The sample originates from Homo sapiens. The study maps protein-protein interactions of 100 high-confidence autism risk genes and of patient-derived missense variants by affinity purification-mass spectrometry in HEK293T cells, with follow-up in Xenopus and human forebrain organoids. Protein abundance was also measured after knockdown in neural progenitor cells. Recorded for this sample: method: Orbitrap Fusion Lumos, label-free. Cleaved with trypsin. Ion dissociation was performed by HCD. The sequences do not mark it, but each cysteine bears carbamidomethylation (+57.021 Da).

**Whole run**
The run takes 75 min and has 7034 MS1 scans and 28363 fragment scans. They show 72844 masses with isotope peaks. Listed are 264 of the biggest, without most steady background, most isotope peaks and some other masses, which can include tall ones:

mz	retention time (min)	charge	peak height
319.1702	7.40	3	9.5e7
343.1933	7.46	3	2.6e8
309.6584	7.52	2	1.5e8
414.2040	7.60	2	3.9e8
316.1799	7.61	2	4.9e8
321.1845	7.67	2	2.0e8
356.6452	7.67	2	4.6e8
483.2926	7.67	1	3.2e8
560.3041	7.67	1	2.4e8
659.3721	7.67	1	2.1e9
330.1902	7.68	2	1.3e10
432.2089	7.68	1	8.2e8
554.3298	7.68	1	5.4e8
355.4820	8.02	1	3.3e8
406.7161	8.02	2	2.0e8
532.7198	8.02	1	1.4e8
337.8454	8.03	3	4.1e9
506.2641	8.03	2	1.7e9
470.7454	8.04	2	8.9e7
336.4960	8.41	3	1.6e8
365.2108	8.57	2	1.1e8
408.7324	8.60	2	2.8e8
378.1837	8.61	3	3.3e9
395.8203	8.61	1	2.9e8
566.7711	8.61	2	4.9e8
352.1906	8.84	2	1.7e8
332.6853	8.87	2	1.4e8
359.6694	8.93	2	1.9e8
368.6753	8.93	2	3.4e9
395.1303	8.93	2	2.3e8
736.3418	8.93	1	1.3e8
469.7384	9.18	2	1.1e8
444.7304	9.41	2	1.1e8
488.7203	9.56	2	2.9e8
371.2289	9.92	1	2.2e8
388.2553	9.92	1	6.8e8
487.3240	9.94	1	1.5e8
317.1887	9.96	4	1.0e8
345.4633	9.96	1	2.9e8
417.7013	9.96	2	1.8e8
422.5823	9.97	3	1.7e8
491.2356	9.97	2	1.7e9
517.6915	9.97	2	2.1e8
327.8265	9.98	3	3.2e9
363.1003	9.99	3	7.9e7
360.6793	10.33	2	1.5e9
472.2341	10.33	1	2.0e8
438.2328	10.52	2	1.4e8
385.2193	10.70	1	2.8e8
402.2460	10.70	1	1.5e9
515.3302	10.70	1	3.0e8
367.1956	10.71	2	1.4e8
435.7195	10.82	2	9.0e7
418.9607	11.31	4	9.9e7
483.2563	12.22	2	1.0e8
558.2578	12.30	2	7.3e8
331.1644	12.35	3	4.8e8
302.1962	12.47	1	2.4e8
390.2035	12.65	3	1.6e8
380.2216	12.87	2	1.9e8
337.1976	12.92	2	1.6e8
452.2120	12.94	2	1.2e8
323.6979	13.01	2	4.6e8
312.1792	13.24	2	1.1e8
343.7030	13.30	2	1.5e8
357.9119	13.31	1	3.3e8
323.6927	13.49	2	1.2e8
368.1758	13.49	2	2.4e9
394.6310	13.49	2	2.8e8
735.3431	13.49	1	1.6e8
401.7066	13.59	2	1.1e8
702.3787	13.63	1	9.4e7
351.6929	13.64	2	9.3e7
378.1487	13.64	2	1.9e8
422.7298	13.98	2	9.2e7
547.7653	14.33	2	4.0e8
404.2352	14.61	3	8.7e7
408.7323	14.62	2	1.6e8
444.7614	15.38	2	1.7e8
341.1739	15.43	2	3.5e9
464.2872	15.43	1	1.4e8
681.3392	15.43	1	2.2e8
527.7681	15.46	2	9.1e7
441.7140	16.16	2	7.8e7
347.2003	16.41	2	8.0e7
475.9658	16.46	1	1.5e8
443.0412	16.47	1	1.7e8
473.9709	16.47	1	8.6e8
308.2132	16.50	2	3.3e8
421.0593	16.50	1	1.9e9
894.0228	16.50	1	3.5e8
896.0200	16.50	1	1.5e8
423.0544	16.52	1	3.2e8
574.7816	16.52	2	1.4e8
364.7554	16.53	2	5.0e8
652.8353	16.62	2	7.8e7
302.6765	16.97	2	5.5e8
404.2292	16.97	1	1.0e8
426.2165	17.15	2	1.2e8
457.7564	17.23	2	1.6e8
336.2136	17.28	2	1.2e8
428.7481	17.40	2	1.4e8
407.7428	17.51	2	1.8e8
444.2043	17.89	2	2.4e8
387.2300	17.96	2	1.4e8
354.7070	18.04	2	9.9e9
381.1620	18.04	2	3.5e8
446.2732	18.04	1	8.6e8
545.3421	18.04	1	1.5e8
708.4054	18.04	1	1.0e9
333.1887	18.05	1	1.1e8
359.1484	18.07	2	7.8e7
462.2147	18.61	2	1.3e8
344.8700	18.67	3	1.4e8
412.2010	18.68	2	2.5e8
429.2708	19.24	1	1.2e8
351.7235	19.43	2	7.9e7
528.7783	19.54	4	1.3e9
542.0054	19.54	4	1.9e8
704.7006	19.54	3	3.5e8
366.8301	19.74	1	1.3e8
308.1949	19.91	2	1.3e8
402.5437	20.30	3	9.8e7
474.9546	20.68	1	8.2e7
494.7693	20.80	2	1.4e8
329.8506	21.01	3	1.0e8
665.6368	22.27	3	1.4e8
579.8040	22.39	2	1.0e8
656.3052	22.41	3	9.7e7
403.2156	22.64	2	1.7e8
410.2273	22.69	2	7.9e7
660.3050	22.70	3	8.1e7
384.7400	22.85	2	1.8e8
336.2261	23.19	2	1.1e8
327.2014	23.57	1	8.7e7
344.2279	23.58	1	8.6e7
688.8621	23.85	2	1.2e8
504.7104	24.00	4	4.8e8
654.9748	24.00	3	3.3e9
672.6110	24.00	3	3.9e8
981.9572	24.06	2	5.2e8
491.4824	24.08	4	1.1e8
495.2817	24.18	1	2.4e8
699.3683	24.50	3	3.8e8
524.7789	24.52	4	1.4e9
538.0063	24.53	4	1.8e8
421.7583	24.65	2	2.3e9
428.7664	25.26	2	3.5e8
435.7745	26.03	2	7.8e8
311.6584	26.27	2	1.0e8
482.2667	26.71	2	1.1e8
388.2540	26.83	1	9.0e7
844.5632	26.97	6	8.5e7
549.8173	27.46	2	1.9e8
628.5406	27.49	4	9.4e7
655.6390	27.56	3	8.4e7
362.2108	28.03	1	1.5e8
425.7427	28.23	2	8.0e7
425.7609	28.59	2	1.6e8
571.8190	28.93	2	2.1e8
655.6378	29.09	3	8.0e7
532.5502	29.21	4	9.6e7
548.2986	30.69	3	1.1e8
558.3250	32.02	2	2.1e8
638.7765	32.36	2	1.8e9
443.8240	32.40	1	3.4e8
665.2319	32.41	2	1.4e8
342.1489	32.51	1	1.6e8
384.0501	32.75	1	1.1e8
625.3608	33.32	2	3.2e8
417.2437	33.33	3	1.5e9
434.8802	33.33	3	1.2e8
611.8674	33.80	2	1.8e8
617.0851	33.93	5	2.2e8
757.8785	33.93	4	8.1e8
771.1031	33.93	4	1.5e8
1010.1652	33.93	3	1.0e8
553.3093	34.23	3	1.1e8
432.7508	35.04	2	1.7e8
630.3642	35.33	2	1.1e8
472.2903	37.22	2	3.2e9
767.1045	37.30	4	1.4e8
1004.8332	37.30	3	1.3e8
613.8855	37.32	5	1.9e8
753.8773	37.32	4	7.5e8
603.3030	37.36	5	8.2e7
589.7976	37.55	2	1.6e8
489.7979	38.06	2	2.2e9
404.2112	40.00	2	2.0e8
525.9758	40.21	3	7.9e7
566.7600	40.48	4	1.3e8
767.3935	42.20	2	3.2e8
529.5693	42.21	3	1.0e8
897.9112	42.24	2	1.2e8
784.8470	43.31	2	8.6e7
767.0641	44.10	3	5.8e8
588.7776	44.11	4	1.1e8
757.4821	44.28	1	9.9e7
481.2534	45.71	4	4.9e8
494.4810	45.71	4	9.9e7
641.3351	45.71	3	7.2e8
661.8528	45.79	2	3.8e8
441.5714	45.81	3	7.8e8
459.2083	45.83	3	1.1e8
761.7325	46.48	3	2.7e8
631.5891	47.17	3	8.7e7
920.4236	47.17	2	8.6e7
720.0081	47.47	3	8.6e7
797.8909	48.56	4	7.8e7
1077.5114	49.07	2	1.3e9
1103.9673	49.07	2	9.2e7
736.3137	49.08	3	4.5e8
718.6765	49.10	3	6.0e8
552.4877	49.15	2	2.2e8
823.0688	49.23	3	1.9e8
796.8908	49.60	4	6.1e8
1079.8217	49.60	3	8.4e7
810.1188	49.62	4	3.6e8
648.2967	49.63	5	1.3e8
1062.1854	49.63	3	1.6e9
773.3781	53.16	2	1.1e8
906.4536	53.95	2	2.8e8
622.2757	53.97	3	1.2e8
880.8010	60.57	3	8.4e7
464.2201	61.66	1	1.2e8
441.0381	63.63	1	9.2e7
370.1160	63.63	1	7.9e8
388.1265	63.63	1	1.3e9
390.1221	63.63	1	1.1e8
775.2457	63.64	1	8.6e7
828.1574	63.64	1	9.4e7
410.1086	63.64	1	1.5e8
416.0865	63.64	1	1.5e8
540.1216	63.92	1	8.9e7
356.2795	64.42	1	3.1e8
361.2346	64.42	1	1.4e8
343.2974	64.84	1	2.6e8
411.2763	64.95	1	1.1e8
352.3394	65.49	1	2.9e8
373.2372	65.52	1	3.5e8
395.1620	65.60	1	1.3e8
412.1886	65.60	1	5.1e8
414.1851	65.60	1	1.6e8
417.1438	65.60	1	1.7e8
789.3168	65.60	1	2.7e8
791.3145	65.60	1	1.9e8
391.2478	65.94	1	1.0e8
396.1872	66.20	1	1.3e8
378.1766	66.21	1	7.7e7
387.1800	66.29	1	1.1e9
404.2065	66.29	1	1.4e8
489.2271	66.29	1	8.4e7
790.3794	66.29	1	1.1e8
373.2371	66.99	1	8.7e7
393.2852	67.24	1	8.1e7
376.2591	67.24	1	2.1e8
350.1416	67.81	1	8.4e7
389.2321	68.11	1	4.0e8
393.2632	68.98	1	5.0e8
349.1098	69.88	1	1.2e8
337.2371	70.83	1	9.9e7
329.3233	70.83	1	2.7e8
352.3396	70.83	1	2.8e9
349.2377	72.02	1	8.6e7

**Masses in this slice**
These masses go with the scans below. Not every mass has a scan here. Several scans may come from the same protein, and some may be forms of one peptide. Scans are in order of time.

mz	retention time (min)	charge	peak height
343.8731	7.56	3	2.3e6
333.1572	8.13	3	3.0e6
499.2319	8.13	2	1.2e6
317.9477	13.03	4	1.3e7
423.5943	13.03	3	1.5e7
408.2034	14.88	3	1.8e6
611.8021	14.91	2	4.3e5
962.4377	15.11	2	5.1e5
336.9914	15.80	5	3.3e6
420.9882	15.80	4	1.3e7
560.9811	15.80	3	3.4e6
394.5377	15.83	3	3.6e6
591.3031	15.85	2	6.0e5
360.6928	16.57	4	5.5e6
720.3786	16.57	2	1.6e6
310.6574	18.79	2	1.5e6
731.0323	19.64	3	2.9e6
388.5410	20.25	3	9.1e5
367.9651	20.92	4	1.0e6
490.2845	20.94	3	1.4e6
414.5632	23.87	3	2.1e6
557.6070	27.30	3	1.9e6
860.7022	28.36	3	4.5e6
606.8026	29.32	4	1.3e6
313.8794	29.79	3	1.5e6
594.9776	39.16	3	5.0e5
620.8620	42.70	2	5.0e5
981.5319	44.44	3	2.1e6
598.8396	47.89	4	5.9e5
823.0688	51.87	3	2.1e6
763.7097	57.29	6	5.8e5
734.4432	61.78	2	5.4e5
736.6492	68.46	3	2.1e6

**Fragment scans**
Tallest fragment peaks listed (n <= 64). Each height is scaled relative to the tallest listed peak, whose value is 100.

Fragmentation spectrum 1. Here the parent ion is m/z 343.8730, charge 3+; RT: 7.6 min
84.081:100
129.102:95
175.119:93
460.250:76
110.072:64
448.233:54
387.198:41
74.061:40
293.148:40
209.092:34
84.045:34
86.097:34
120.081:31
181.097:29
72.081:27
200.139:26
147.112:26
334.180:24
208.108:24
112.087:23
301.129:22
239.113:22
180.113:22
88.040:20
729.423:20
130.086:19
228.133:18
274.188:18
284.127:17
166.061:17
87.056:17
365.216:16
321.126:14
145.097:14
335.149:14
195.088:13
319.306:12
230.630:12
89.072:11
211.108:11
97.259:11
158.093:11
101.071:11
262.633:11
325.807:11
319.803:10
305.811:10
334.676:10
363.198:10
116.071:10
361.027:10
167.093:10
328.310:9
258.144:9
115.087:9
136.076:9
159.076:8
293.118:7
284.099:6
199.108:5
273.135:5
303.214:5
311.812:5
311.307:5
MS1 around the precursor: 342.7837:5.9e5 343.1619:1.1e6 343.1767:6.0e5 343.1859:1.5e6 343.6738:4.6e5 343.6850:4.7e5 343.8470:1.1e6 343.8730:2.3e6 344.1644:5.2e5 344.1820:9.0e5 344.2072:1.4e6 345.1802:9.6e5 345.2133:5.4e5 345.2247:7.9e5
Interpreted peaks: none
Candidate peptides: unassigned

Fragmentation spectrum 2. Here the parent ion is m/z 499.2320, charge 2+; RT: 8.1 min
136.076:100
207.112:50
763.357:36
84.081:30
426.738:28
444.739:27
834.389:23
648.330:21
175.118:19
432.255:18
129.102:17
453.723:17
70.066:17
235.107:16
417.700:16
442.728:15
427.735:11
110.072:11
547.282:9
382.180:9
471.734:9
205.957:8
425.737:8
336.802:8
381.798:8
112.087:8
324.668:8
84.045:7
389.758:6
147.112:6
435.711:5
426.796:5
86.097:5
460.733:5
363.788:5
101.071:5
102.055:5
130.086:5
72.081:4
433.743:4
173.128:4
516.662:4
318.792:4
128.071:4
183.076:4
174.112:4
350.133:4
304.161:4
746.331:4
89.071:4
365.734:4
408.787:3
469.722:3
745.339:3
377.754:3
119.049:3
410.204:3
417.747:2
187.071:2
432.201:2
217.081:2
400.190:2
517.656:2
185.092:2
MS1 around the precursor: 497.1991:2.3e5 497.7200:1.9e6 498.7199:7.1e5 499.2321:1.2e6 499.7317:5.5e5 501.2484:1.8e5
Interpreted peaks: 175.12: y1 +R | 304.16: y2 +E | 648.33: y5 +EKS | 324.67: y5++ | 763.36: y6 +D | 382.18: y6++ | 834.39: y7 +A | 417.70: y7++ | 235.11: b2 +YA | 350.13: b3 +D | 745.34: y6-H2O | 746.33: y6-NH3 | 207.11: a2 | 187.07: int AD | 217.08: int SE | 84.05: imm. E-H2O | 84.08: imm. K-NH3 | 102.06: imm. E | 112.09: imm. R-NH3 | 136.08: imm. Y
Candidate peptides:
1. YADEKSER | 0.95
From: A-kinase anchor protein 6 (AKAP6, Q13023)

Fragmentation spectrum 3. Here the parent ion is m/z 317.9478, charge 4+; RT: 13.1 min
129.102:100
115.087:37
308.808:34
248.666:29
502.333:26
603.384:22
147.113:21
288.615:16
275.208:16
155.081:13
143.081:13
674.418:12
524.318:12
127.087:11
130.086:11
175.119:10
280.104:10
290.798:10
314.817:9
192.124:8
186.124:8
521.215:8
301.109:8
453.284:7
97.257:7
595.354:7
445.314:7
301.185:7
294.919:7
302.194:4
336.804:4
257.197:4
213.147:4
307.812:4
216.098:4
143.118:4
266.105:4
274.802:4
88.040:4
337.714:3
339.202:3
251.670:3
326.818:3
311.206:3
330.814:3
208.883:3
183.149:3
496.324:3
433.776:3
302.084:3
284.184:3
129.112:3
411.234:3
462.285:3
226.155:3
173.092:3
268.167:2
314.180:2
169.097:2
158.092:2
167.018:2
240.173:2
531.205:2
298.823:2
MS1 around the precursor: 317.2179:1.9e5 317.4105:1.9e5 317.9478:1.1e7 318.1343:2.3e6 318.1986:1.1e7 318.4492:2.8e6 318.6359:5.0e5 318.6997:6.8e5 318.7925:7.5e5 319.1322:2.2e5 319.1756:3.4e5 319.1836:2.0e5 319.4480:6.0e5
Interpreted peaks: 147.11: y1 +K | 275.21: y2 +K | 445.31: y4 +GI | 502.33: y5 +G | 251.67: y5++ | 603.38: y6 +T | 302.19: y6++ | 674.42: y7 +A | 337.71: y7++ | 143.08: b2 +AA | 595.35: b7 | 129.10: y1-H2O | 130.09: y1-NH3 | 257.20: y2-H2O | 433.78: y9-H2O++ | 462.29: y10-H2O++ | 115.09: a2 | 216.10: int TGG | 268.17: int GPL | 314.18: int AGKG | 339.20: int GPLA
Candidate peptides:
1. AAGKGPLATGGIKK | 0.99
From: Translation machinery-associated protein 7 (TMA7, Q9Y2S6)

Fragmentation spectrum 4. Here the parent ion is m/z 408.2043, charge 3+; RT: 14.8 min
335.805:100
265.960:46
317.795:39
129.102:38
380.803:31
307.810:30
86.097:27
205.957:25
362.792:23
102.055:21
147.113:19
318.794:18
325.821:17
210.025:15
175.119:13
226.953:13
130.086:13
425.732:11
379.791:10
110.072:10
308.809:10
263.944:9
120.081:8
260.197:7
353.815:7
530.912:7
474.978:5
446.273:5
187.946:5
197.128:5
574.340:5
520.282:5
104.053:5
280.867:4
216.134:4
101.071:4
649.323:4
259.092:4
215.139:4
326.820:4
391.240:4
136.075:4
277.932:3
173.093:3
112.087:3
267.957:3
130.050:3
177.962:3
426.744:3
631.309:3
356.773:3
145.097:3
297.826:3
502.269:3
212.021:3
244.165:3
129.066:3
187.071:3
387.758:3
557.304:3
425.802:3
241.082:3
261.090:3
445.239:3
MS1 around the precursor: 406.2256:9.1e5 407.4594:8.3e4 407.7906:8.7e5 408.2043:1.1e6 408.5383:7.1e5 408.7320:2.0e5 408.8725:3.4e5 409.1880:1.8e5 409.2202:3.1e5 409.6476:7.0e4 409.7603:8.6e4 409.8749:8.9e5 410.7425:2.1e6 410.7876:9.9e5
Interpreted peaks: 147.11: y1 +K | 260.20: y2 +I | 391.24: y3 +M | 520.28: y4 +E | 649.32: y5 +E | 216.13: b2 +SK | 445.24: b5 +TAG | 129.10: y1-H2O | 130.09: y1-NH3 | 502.27: y4-H2O | 631.31: y5-H2O | 86.10: imm. L/I | 102.06: imm. E | 104.05: imm. M
Candidate peptides:
1. SKTAGEEEMIK | 0.90
From: Protein FRG1 (FRG1, Q14331)

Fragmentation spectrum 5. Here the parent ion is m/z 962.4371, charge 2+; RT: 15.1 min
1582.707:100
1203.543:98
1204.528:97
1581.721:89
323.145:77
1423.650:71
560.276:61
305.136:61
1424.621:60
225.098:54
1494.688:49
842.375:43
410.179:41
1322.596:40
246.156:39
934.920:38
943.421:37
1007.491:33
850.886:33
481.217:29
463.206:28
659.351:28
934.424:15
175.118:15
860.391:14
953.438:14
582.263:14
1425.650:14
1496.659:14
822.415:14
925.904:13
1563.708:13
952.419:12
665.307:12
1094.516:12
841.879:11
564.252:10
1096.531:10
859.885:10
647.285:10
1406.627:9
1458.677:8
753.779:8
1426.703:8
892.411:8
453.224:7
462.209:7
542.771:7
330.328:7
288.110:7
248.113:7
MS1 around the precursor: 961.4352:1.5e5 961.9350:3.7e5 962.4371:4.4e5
Interpreted peaks: none
Candidate peptides: not identified

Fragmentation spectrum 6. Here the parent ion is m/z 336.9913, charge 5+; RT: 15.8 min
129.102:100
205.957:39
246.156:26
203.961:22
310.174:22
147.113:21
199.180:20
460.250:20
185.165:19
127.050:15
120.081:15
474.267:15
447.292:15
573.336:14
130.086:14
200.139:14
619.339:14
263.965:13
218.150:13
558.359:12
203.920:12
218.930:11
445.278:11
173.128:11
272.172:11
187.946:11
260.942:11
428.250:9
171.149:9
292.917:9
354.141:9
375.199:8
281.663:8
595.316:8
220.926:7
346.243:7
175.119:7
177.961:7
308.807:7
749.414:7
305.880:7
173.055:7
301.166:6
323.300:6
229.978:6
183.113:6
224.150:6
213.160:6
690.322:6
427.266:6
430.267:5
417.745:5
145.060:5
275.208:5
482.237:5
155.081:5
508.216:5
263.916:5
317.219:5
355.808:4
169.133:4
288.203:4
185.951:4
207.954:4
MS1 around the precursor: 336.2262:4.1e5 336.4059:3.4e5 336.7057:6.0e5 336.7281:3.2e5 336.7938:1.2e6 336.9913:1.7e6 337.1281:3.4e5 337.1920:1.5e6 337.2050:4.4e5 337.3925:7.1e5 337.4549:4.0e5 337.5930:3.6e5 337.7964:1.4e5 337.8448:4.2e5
Interpreted peaks: 147.11: y1 +K | 275.21: y2 +K | 346.24: y3 +A | 447.29: y4 +T | 224.15: y4++ | 281.66: y5++ +D | 619.34: y6 +G | 310.17: y6++ | 595.32: b5 | 375.20: b7++ +PG | 129.10: y1-H2O | 130.09: y1-NH3 | 430.27: y4-NH3 | 301.17: y6-H2O++
Candidate peptides:
1. IKSEHPGLSIGDTAKK | 0.99
From: High mobility group protein B2 (HMGB2, P26583)

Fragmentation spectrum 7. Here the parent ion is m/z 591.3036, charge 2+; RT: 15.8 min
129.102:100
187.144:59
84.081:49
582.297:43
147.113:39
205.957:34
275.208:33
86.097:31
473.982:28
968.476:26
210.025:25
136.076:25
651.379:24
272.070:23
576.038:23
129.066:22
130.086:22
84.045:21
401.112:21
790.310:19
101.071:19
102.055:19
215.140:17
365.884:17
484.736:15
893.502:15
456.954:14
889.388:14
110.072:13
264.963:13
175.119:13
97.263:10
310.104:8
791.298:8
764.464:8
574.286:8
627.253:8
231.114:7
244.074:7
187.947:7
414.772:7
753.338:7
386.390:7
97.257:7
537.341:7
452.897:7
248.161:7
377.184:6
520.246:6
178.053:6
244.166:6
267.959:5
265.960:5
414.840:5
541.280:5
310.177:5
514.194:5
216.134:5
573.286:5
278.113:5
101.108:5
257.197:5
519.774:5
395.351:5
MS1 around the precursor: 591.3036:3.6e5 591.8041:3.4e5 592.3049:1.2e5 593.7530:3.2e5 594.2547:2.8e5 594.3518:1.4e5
Interpreted peaks: 147.11: y1 +K | 275.21: y2 +K | 537.34: y4 +YV | 651.38: y5 +N | 764.46: y6 +I | 893.50: y7 +E | 129.10: y1-H2O | 130.09: y1-NH3 | 257.20: y2-H2O | 272.07: b2-NH3 | 401.11: b3-NH3 | 514.19: b4-NH3 | 627.25: b5-H2O | 790.31: b6-H2O | 791.30: b6-NH3 | 889.39: b7-H2O | 101.07: a1 | 582.30: prec-H2O++ | 84.05: imm. E-H2O | 84.08: imm. K-NH3 | 86.10: imm. L/I | 101.11: imm. K | 102.06: imm. E | 136.08: imm. Y
Candidate peptides:
1. QCEINYVKK | 0.99
From: Protein FRG1 (FRG1, Q14331)

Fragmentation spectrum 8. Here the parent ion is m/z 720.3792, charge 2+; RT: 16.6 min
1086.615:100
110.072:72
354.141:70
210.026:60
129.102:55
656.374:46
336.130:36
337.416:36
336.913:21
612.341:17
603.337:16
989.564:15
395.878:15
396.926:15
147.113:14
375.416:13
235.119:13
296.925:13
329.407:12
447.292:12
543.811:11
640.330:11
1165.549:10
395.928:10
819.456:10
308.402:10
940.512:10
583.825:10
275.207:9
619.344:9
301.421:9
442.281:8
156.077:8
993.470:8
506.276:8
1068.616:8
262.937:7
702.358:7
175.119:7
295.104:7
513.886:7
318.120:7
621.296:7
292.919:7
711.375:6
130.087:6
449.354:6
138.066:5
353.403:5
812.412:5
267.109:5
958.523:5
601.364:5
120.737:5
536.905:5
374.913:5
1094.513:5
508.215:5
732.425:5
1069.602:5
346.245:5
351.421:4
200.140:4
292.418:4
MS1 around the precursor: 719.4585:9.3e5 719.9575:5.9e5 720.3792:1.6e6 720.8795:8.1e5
Relative to scan 6, this peptide measures about 241.18 Da lighter. The peaks in common include that scan's y1, y2, y3, y4 and y6. Moved by the same mass: that scan's b5 to 354.14 (b3 here).
Interpreted peaks: 147.11: y1 +K | 275.21: y2 +K | 346.25: y3 +A | 447.29: y4 +T | 619.34: y6 +GD | 732.43: y7 +I | 819.46: y8 +S | 989.56: y10 +GL | 1086.62: y11 +P | 543.81: y11++ | 612.34: y12++ +H | 354.14: b3 +SEH | 508.22: b5 +PG | 621.30: b6 +L | 993.47: b10 | 1094.51: b11 +T | 1165.55: b12 +A | 129.10: y1-H2O | 130.09: y1-NH3 | 603.34: y12-H2O++ | 336.13: b3-H2O | 711.38: prec-H2O++ | 200.14: int AK | 235.12: int HP | 267.11: int EH | 110.07: imm. H
Candidate peptides:
1. SEHPGLSIGDTAKK | 0.99
From: High mobility group protein B2 (HMGB2, P26583)

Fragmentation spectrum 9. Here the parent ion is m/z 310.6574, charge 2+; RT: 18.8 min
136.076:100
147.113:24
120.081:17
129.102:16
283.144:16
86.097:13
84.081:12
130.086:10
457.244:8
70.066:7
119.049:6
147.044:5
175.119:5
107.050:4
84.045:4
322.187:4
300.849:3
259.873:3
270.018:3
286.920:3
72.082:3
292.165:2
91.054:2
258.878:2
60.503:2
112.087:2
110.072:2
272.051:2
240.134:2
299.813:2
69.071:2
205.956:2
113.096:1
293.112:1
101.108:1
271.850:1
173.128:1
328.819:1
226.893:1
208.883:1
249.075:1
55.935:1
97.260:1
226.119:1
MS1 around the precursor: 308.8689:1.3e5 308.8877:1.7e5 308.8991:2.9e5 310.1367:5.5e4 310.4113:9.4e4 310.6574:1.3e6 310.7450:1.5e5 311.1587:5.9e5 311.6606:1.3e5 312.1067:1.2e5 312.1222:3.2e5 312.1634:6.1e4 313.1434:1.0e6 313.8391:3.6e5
Interpreted peaks: none
Candidate peptides: unidentified

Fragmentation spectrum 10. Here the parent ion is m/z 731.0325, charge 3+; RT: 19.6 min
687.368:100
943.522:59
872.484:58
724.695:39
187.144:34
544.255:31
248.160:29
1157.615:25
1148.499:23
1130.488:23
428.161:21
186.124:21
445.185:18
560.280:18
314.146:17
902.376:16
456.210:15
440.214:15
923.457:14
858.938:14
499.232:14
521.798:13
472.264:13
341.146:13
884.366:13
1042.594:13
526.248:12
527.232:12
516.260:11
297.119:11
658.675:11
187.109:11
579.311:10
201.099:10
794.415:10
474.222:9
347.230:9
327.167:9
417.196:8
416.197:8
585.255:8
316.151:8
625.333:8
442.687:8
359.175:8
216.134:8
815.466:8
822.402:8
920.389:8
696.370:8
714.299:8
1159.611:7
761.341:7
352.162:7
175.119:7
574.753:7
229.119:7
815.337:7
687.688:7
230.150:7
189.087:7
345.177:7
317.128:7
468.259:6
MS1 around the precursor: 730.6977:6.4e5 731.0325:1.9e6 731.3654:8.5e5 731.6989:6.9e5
Interpreted peaks: none
Candidate peptides: unidentified

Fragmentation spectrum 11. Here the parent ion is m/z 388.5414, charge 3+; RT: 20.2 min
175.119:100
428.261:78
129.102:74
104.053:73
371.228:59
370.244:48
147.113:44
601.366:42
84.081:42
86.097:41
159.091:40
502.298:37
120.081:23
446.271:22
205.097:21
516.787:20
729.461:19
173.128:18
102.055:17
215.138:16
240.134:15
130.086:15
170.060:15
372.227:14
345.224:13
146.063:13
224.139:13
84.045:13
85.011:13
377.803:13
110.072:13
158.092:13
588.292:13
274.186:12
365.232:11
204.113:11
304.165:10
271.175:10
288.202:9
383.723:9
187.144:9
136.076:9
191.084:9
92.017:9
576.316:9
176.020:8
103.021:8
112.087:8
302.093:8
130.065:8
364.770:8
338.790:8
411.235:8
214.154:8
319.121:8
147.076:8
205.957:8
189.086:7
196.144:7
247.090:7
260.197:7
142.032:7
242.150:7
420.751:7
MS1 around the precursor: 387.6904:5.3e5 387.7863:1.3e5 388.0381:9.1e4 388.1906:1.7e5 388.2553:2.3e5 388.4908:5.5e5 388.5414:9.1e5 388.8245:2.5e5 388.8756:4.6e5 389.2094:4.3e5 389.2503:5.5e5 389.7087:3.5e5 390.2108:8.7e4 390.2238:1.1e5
Interpreted peaks: 175.12: y1 +R | 288.20: y2 +L | 502.30: y4 +DV | 601.37: y5 +V | 729.46: y6 +K | 365.23: y6++ | 516.79: y9++ +SSE | 158.09: y1-NH3 | 271.18: y2-NH3 | 370.24: y3-NH3 | 420.75: y7-H2O++ | 191.08: a2 | 84.05: imm. E-H2O | 84.08: imm. K-NH3 | 86.10: imm. L/I | 102.06: imm. E | 104.05: imm. M | 112.09: imm. R-NH3
Candidate peptides:
1. MSSEKVDVLR | 0.99
From: Cystathionine beta-synthase (CBS, P35520)

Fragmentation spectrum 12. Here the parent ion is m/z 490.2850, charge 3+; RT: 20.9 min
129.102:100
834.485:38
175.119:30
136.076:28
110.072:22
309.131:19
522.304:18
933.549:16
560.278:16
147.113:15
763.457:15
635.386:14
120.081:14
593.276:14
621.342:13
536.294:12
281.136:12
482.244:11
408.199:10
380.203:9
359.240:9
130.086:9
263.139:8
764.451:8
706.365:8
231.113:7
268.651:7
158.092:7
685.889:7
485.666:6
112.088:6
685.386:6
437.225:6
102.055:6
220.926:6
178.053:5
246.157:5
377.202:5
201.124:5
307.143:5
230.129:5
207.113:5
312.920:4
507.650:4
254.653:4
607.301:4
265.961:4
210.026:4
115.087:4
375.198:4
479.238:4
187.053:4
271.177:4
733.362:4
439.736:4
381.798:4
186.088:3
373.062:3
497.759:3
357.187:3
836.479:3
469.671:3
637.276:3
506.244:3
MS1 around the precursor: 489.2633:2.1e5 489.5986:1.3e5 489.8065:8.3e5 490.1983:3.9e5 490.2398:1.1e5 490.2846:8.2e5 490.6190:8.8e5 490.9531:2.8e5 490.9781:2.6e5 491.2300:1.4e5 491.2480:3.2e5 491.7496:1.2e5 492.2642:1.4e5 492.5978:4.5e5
Interpreted peaks: 175.12: y1 +R | 359.24: y3 +AI | 522.30: y4 +Y | 635.39: y5 +I | 834.49: y7 +AQ | 933.55: y8 +V | 621.34: y12++ | 685.39: y13++ +K | 536.29: b6 | 268.65: b6++ | 158.09: y1-NH3 | 271.18: y2-NH3 | 309.13: int GGGH | 110.07: imm. H | 112.09: imm. R-NH3 | 136.08: imm. Y | 685.89: y13++ isotope
Candidate peptides:
1. VKGGGHVAQIYAIR | 0.99
From: Small ribosomal subunit protein uS9 (RPS16, P62249)

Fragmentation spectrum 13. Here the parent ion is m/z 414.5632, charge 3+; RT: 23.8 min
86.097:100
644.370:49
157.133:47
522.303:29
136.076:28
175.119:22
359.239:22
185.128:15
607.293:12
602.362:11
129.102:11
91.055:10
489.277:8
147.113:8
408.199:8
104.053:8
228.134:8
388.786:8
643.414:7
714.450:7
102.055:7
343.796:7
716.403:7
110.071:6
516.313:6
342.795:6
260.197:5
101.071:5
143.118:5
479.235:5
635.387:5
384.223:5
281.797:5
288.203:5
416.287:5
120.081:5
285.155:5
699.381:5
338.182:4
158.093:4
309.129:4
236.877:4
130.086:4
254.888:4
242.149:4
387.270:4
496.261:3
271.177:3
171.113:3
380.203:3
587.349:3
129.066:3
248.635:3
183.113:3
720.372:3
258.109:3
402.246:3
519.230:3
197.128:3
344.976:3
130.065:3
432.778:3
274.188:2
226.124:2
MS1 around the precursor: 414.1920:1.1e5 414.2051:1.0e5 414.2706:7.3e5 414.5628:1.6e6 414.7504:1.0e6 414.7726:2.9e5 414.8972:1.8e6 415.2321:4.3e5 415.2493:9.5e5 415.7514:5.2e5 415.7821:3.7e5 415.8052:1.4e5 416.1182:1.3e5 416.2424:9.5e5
Compared with scan 12, this peptide measures about 227.17 Da lighter. The peaks in common include scan 12's y1, y3, y4 and y5. Shifted by that mass: scan 12's b6 to 309.13 (b4 here).
Interpreted peaks: 175.12: y1 +R | 288.20: y2 +I | 359.24: y3 +A | 522.30: y4 +Y | 635.39: y5 +I | 309.13: b4 | 408.20: b5 +V | 479.24: b6 +A | 607.29: b7 +Q | 720.37: b8 +I | 158.09: y1-NH3 | 271.18: y2-NH3 | 380.20: a5 | 143.12: int VA-CO | 157.13: int AI-CO | 171.11: int VA | 185.13: int AI | 242.15: int QI | 86.10: imm. L/I | 101.07: imm. Q | 110.07: imm. H | 136.08: imm. Y
Candidate peptides:
1. GGGHVAQIYAIR | 0.99
From: Small ribosomal subunit protein uS9 (RPS16, P62249)

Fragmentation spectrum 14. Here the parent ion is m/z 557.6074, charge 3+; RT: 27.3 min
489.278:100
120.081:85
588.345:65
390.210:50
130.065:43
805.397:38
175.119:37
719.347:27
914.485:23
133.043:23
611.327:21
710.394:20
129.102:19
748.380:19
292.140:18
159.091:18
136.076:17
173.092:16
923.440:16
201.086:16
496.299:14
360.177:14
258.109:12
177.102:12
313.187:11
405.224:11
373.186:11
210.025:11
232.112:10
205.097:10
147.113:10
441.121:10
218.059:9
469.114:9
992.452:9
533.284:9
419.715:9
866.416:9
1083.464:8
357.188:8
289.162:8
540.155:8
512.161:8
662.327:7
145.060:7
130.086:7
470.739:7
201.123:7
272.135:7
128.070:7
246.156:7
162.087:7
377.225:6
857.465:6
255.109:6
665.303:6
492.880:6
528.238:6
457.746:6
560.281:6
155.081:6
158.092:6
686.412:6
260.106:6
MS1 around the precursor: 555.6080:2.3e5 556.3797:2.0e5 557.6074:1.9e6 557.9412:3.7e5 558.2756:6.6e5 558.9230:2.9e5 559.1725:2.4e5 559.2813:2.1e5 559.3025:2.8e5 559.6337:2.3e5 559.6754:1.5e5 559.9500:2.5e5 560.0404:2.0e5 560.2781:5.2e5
Interpreted peaks: 175.12: y1 +R | 289.16: y2 +N | 390.21: y3 +T | 489.28: y4 +V | 588.35: y5 +V | 748.38: y6 +C | 805.40: y7 +G | 155.08: b2 +PG | 292.14: b3 +H | 405.22: b4 +L | 533.28: b5 +Q | 662.33: b6 +E | 719.35: b7 +G | 360.18: b7++ | 866.42: b8 +F | 923.44: b9 +G | 1083.46: b10 +C | 158.09: y1-NH3 | 272.14: y2-NH3 | 373.19: y3-NH3 | 992.45: y9-NH3 | 177.10: int GF-CO | 201.12: int VT | 205.10: int GF | 218.06: int GC | 232.11: int CV-CO | 258.11: int QE | 260.11: int CV | 120.08: imm. F | 133.04: imm. C(cam)
Candidate peptides:
1. PGHLQEGFGCVVTNR | 0.99
From: SERPINE1 mRNA-binding protein 1 (SERBP1, Q8NC51)

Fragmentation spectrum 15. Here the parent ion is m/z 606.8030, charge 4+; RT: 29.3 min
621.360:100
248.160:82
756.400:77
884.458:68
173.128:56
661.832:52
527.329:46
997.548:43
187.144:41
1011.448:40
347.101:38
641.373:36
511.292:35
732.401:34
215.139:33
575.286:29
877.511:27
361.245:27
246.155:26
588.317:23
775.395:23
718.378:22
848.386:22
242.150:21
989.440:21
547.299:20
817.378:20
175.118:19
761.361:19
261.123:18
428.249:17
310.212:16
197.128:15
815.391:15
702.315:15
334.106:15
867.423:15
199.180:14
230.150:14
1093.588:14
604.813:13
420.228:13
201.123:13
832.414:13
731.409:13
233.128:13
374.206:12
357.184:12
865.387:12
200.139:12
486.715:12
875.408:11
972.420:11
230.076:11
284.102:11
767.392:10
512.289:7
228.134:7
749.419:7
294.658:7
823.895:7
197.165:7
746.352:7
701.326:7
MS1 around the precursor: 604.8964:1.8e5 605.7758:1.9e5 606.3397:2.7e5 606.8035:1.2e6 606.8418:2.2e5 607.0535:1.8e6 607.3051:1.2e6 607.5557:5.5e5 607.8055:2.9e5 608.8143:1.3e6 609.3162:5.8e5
Interpreted peaks: 248.16: y2 +TK | 361.25: y3 +I | 621.36: y5 +PY | 749.42: y6 +Q | 877.51: y7 +K | 1093.59: y9 +SE | 547.30: y9++ | 604.81: y10++ +D | 661.83: y11++ +N | 718.38: y12++ +L | 775.40: y13++ +N | 832.41: y14++ +N | 428.25: b4 | 575.29: b5 +M[Oxidation] | 761.36: b6 +W | 875.41: b7 +N | 989.44: b8 +N | 230.15: y2-H2O | 731.41: y6-H2O | 732.40: y6-NH3 | 823.90: y14-NH3++ | 972.42: b8-NH3 | 486.72: b8-NH3++ | 334.11: int GEM[Oxidation] | 374.21: int PYI
Candidate peptides:
1. KLGEM[Oxidation]WNNLNDSEKQPYITK | 0.99
From: High mobility group protein B3 (HMGB3, O15347)

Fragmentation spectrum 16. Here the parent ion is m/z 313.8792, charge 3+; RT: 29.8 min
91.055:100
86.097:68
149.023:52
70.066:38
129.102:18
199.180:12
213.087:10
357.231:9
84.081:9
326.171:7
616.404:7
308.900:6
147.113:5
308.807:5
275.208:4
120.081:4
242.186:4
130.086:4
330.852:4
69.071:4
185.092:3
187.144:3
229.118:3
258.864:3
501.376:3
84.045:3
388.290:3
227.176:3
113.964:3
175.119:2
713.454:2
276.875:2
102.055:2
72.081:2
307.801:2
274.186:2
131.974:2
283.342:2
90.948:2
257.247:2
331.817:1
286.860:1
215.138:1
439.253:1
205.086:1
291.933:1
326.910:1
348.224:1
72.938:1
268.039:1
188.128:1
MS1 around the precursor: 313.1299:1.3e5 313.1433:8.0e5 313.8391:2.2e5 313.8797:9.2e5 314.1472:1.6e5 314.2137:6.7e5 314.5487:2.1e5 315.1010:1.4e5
Interpreted peaks: 147.11: y1 +K | 275.21: y2 +K | 388.29: y3 +L | 501.38: y4 +I | 616.40: y5 +D | 713.45: y6 +P | 357.23: y6++ | 227.18: b2 +IL | 439.25: b4 +PD | 129.10: y1-H2O | 130.09: y1-NH3 | 348.22: y6-H2O++ | 199.18: a2 | 326.17: int LPD | 70.07: imm. P | 84.08: imm. K-NH3 | 86.10: imm. L/I
Candidate peptides:
1. ILPDILKK | 0.99
From: Cystathionine beta-synthase (CBS, P35520)

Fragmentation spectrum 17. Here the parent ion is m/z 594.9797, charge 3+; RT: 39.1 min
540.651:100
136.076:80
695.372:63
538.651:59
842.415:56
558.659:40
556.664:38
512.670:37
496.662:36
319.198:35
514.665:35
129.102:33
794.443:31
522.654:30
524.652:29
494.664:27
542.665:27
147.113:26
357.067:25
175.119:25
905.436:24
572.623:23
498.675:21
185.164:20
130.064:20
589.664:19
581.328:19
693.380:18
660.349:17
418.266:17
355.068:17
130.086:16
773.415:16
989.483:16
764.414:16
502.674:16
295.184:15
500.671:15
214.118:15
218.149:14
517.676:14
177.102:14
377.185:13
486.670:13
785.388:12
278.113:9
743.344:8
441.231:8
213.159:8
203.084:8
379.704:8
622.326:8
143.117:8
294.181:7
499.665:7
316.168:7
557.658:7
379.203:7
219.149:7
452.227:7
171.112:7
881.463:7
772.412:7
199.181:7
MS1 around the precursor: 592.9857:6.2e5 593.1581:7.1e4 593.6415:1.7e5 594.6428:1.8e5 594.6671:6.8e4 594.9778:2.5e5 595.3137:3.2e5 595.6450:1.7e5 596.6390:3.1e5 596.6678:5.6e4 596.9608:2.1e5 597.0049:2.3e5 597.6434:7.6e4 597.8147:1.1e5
Interpreted peaks: 147.11: y1 +K | 218.15: y2 +A | 319.20: y3 +T | 418.27: y4 +V | 581.33: y5 +Y | 695.37: y6 +N | 794.44: y7 +V | 171.11: b2 +VA | 452.23: b5 +GHS | 622.33: b7 +LG | 785.39: b8 +Y | 842.42: b9 +G | 989.48: b10 +F | 129.10: y1-H2O | 130.09: y1-NH3 | 143.12: a2 | 278.11: int GYG | 136.08: imm. Y
Candidate peptides:
1. VAGHSLGYGFVNYVTAK | 0.99
From: ELAV-like protein 1 (ELAVL1, Q15717)

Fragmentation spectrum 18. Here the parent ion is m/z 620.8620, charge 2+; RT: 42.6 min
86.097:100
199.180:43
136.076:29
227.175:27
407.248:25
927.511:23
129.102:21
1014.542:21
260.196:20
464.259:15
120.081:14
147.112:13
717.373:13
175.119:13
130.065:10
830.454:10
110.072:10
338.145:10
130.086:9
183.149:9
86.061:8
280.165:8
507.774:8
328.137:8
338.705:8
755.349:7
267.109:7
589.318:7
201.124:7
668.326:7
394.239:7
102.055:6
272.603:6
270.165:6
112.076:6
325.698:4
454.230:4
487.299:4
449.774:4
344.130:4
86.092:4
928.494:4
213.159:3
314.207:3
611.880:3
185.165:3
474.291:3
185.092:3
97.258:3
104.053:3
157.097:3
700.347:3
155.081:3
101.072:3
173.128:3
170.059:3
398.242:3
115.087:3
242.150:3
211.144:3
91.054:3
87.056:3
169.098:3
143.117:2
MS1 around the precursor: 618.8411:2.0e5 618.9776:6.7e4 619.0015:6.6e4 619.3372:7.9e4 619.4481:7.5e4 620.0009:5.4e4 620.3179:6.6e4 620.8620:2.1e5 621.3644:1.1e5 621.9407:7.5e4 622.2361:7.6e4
Interpreted peaks: 147.11: y1 +K | 260.20: y2 +I | 474.29: y4 +VD | 589.32: y5 +D | 717.37: y6 +Q | 830.45: y7 +L | 927.51: y8 +P | 464.26: y8++ | 1014.54: y9 +S | 507.77: y9++ | 227.18: b2 +LL | 314.21: b3 +S | 129.10: y1-H2O | 130.09: y1-NH3 | 700.35: y6-NH3 | 199.18: a2 | 157.10: int SP-CO | 173.13: int LS-CO | 183.15: int PL-CO | 185.09: int SP | 201.12: int LS | 211.14: int PL | 242.15: int LQ | 454.23: int PLQD | 668.33: int PLQDVD | 86.10: imm. L/I | 101.07: imm. Q
Candidate peptides:
1. LLSPLQDVDIK | 0.99
From: Lysine-specific demethylase 5B (KDM5B, Q9UGL1)

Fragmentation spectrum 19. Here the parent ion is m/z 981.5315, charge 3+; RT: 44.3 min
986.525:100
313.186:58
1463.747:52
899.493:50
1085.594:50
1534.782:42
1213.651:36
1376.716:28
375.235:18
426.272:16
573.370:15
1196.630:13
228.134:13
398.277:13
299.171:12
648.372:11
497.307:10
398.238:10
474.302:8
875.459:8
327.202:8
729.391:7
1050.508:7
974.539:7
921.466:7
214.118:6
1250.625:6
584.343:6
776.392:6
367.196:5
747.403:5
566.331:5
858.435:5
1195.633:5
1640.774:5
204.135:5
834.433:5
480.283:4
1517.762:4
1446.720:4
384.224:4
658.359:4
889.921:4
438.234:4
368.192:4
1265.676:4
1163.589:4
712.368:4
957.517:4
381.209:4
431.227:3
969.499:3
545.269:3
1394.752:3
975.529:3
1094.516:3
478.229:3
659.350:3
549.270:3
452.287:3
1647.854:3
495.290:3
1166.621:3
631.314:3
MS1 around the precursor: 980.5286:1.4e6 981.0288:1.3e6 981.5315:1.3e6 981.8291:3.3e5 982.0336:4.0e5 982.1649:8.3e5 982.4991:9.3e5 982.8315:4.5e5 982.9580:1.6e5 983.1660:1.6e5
Interpreted peaks: 776.39: y6 | 875.46: y7 +V | 438.23: y7++ | 969.50: y17++ | 214.12: b2 +NV | 398.24: b4 +AL | 1394.75: b13 | 858.44: y7-NH3 | 381.21: b4-NH3 | 1376.72: b13-H2O | 975.53: b18-H2O++
Candidate peptides:
1. NVALLSQLYHSPARRFGGPVHHQAQR with an M+3 precursor | 0.60
From: ELAV-like protein 1 (ELAVL1, Q15717), if the peptide is right

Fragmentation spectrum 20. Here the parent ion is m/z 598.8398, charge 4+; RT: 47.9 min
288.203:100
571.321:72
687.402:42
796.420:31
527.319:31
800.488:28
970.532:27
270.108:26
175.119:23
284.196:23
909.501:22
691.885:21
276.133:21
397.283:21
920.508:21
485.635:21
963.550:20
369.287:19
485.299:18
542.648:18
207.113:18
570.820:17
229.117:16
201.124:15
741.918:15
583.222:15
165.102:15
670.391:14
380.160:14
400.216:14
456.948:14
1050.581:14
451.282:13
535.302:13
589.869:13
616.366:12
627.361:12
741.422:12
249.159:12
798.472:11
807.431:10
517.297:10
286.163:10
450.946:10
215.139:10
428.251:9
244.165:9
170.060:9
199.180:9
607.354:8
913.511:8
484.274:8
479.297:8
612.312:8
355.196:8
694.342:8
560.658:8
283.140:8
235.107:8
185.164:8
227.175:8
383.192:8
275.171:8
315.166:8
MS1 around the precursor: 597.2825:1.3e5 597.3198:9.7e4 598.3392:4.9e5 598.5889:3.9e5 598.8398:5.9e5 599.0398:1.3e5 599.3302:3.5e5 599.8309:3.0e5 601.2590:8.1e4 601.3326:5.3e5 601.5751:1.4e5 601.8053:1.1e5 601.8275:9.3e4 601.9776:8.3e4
Interpreted peaks: none
Candidate peptides: none found
Seems to contain ions of: FSYLAVIEGAK/2 at m/z 599.33, with 235.11: b2 | 275.17: y3 | 517.30: y5 | 616.37: y6 | 687.40: y7 | 800.49: y8 | 963.55: y9 | 1050.58: y10

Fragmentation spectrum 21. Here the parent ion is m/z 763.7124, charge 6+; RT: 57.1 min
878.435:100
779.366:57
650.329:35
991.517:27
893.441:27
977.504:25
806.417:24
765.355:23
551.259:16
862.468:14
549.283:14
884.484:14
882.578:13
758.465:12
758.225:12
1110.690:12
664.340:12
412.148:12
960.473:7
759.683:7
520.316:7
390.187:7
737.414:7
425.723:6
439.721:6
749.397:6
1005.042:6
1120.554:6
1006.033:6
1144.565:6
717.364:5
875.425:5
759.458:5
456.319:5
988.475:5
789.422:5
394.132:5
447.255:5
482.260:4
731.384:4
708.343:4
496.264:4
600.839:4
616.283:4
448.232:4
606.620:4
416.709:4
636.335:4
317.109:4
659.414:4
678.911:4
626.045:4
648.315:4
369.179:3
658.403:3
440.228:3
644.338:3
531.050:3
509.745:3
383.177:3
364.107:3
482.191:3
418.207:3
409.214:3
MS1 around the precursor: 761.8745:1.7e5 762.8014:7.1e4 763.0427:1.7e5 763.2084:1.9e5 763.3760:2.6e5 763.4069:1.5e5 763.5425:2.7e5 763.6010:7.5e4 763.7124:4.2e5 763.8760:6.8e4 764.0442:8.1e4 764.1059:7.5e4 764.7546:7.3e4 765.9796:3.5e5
Interpreted peaks: none
Candidate peptides: no peptide assigned

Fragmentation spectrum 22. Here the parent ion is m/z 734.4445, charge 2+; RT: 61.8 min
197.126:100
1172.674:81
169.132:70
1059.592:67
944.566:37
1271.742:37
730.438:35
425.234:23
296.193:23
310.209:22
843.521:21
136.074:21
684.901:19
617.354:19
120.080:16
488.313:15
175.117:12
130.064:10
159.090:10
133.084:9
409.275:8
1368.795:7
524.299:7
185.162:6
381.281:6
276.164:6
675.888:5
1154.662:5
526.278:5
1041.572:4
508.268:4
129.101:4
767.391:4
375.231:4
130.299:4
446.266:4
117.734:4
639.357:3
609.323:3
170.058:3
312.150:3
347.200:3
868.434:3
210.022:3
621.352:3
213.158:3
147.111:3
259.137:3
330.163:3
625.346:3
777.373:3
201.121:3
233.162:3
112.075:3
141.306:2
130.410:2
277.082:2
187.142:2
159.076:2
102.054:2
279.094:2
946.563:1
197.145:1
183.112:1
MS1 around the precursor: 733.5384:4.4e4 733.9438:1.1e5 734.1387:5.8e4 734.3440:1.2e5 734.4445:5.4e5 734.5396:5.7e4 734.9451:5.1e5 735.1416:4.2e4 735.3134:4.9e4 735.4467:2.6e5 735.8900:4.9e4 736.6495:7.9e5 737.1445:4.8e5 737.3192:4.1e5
Interpreted peaks: 175.12: y1 +R | 276.16: y2 +T | 375.23: y3 +V | 488.31: y4 +L | 617.35: y5 +E | 730.44: y6 +I | 843.52: y7 +L | 944.57: y8 +T | 1059.59: y9 +D | 1172.67: y10 +L | 1271.74: y11 +V | 1368.80: y12 +P | 684.90: y12++ | 197.13: b2 +VP | 296.19: b3 +V | 409.28: b4 +L | 524.30: b5 +D | 625.35: b6 +T | 259.14: y2-NH3 | 1041.57: y9-H2O | 1154.66: y10-H2O | 169.13: a2 | 381.28: a4 | 183.11: int VT-H2O | 185.16: int VL-CO | 201.12: int VT | 213.16: int VL | 310.21: int PVL | 312.15: int LDT-H2O | 330.16: int LDT | 425.23: int PVLD | 526.28: int PVLDT | 102.05: imm. E
Candidate peptides:
1. VPVLDTLIELVTR | 0.99
From: Lysine-specific demethylase 5B (KDM5B, Q9UGL1)

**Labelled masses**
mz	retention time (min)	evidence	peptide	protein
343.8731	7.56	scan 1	no label	-
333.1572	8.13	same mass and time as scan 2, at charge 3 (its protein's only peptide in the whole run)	YADEKSER	AKAP6 (rests on one peptide)
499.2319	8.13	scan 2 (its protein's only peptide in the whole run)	YADEKSER	AKAP6 (rests on one peptide)
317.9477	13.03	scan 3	AAGKGPLATGGIKK	TMA7
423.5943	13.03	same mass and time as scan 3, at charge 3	AAGKGPLATGGIKK	TMA7
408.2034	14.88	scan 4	SKTAGEEEMIK	FRG1
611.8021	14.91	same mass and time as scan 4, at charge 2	SKTAGEEEMIK	FRG1
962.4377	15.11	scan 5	no label	-
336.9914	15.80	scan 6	IKSEHPGLSIGDTAKK	HMGB2
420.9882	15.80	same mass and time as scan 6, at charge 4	IKSEHPGLSIGDTAKK	HMGB2
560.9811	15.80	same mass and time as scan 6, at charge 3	IKSEHPGLSIGDTAKK	HMGB2
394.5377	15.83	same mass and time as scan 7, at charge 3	QCEINYVKK	FRG1
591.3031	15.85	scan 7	QCEINYVKK	FRG1
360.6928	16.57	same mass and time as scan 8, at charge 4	SEHPGLSIGDTAKK	HMGB2
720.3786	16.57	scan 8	SEHPGLSIGDTAKK	HMGB2
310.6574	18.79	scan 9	no label	-
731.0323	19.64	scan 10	no label	-
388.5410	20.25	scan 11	MSSEKVDVLR	CBS
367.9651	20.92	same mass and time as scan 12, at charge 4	VKGGGHVAQIYAIR	RPS16
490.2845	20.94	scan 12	VKGGGHVAQIYAIR	RPS16
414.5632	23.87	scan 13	GGGHVAQIYAIR	RPS16
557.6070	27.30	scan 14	PGHLQEGFGCVVTNR	SERBP1
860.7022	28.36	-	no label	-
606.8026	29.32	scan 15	KLGEM[Oxidation]WNNLNDSEKQPYITK	HMGB3
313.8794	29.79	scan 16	ILPDILKK	CBS
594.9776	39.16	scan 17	VAGHSLGYGFVNYVTAK	ELAVL1
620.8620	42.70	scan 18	LLSPLQDVDIK	KDM5B
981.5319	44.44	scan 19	NVALLSQLYHSPARRFGGPVHHQAQR with an M+3 precursor (uncertain)	ELAVL1, if the peptide is right
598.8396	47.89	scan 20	no label	-
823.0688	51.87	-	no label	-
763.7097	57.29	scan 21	no label	-
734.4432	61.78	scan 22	VPVLDTLIELVTR	KDM5B
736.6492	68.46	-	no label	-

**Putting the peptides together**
- Scans 4 and 7: 2 peptides of Protein FRG1 (FRG1, Q14331). These scans cover residues 169-179 and 204-212 of its 258 residues.
- Scans 6 and 8: 2 peptides of High mobility group protein B2 (HMGB2, P26583). These scans cover residues 113-128 of its 209 residues.
- Scans 11 and 16: 2 peptides of Cystathionine beta-synthase (CBS, P35520). These scans cover residues 76-83 and 173-182 of its 551 residues.
- Scans 12 and 13: 2 peptides of Small ribosomal subunit protein uS9 (RPS16, P62249). These scans cover residues 72-85 of its 146 residues.
- Scans 18 and 22: 2 peptides of Lysine-specific demethylase 5B (KDM5B, Q9UGL1). These scans cover residues 1033-1045 and 1167-1177 of its 1544 residues.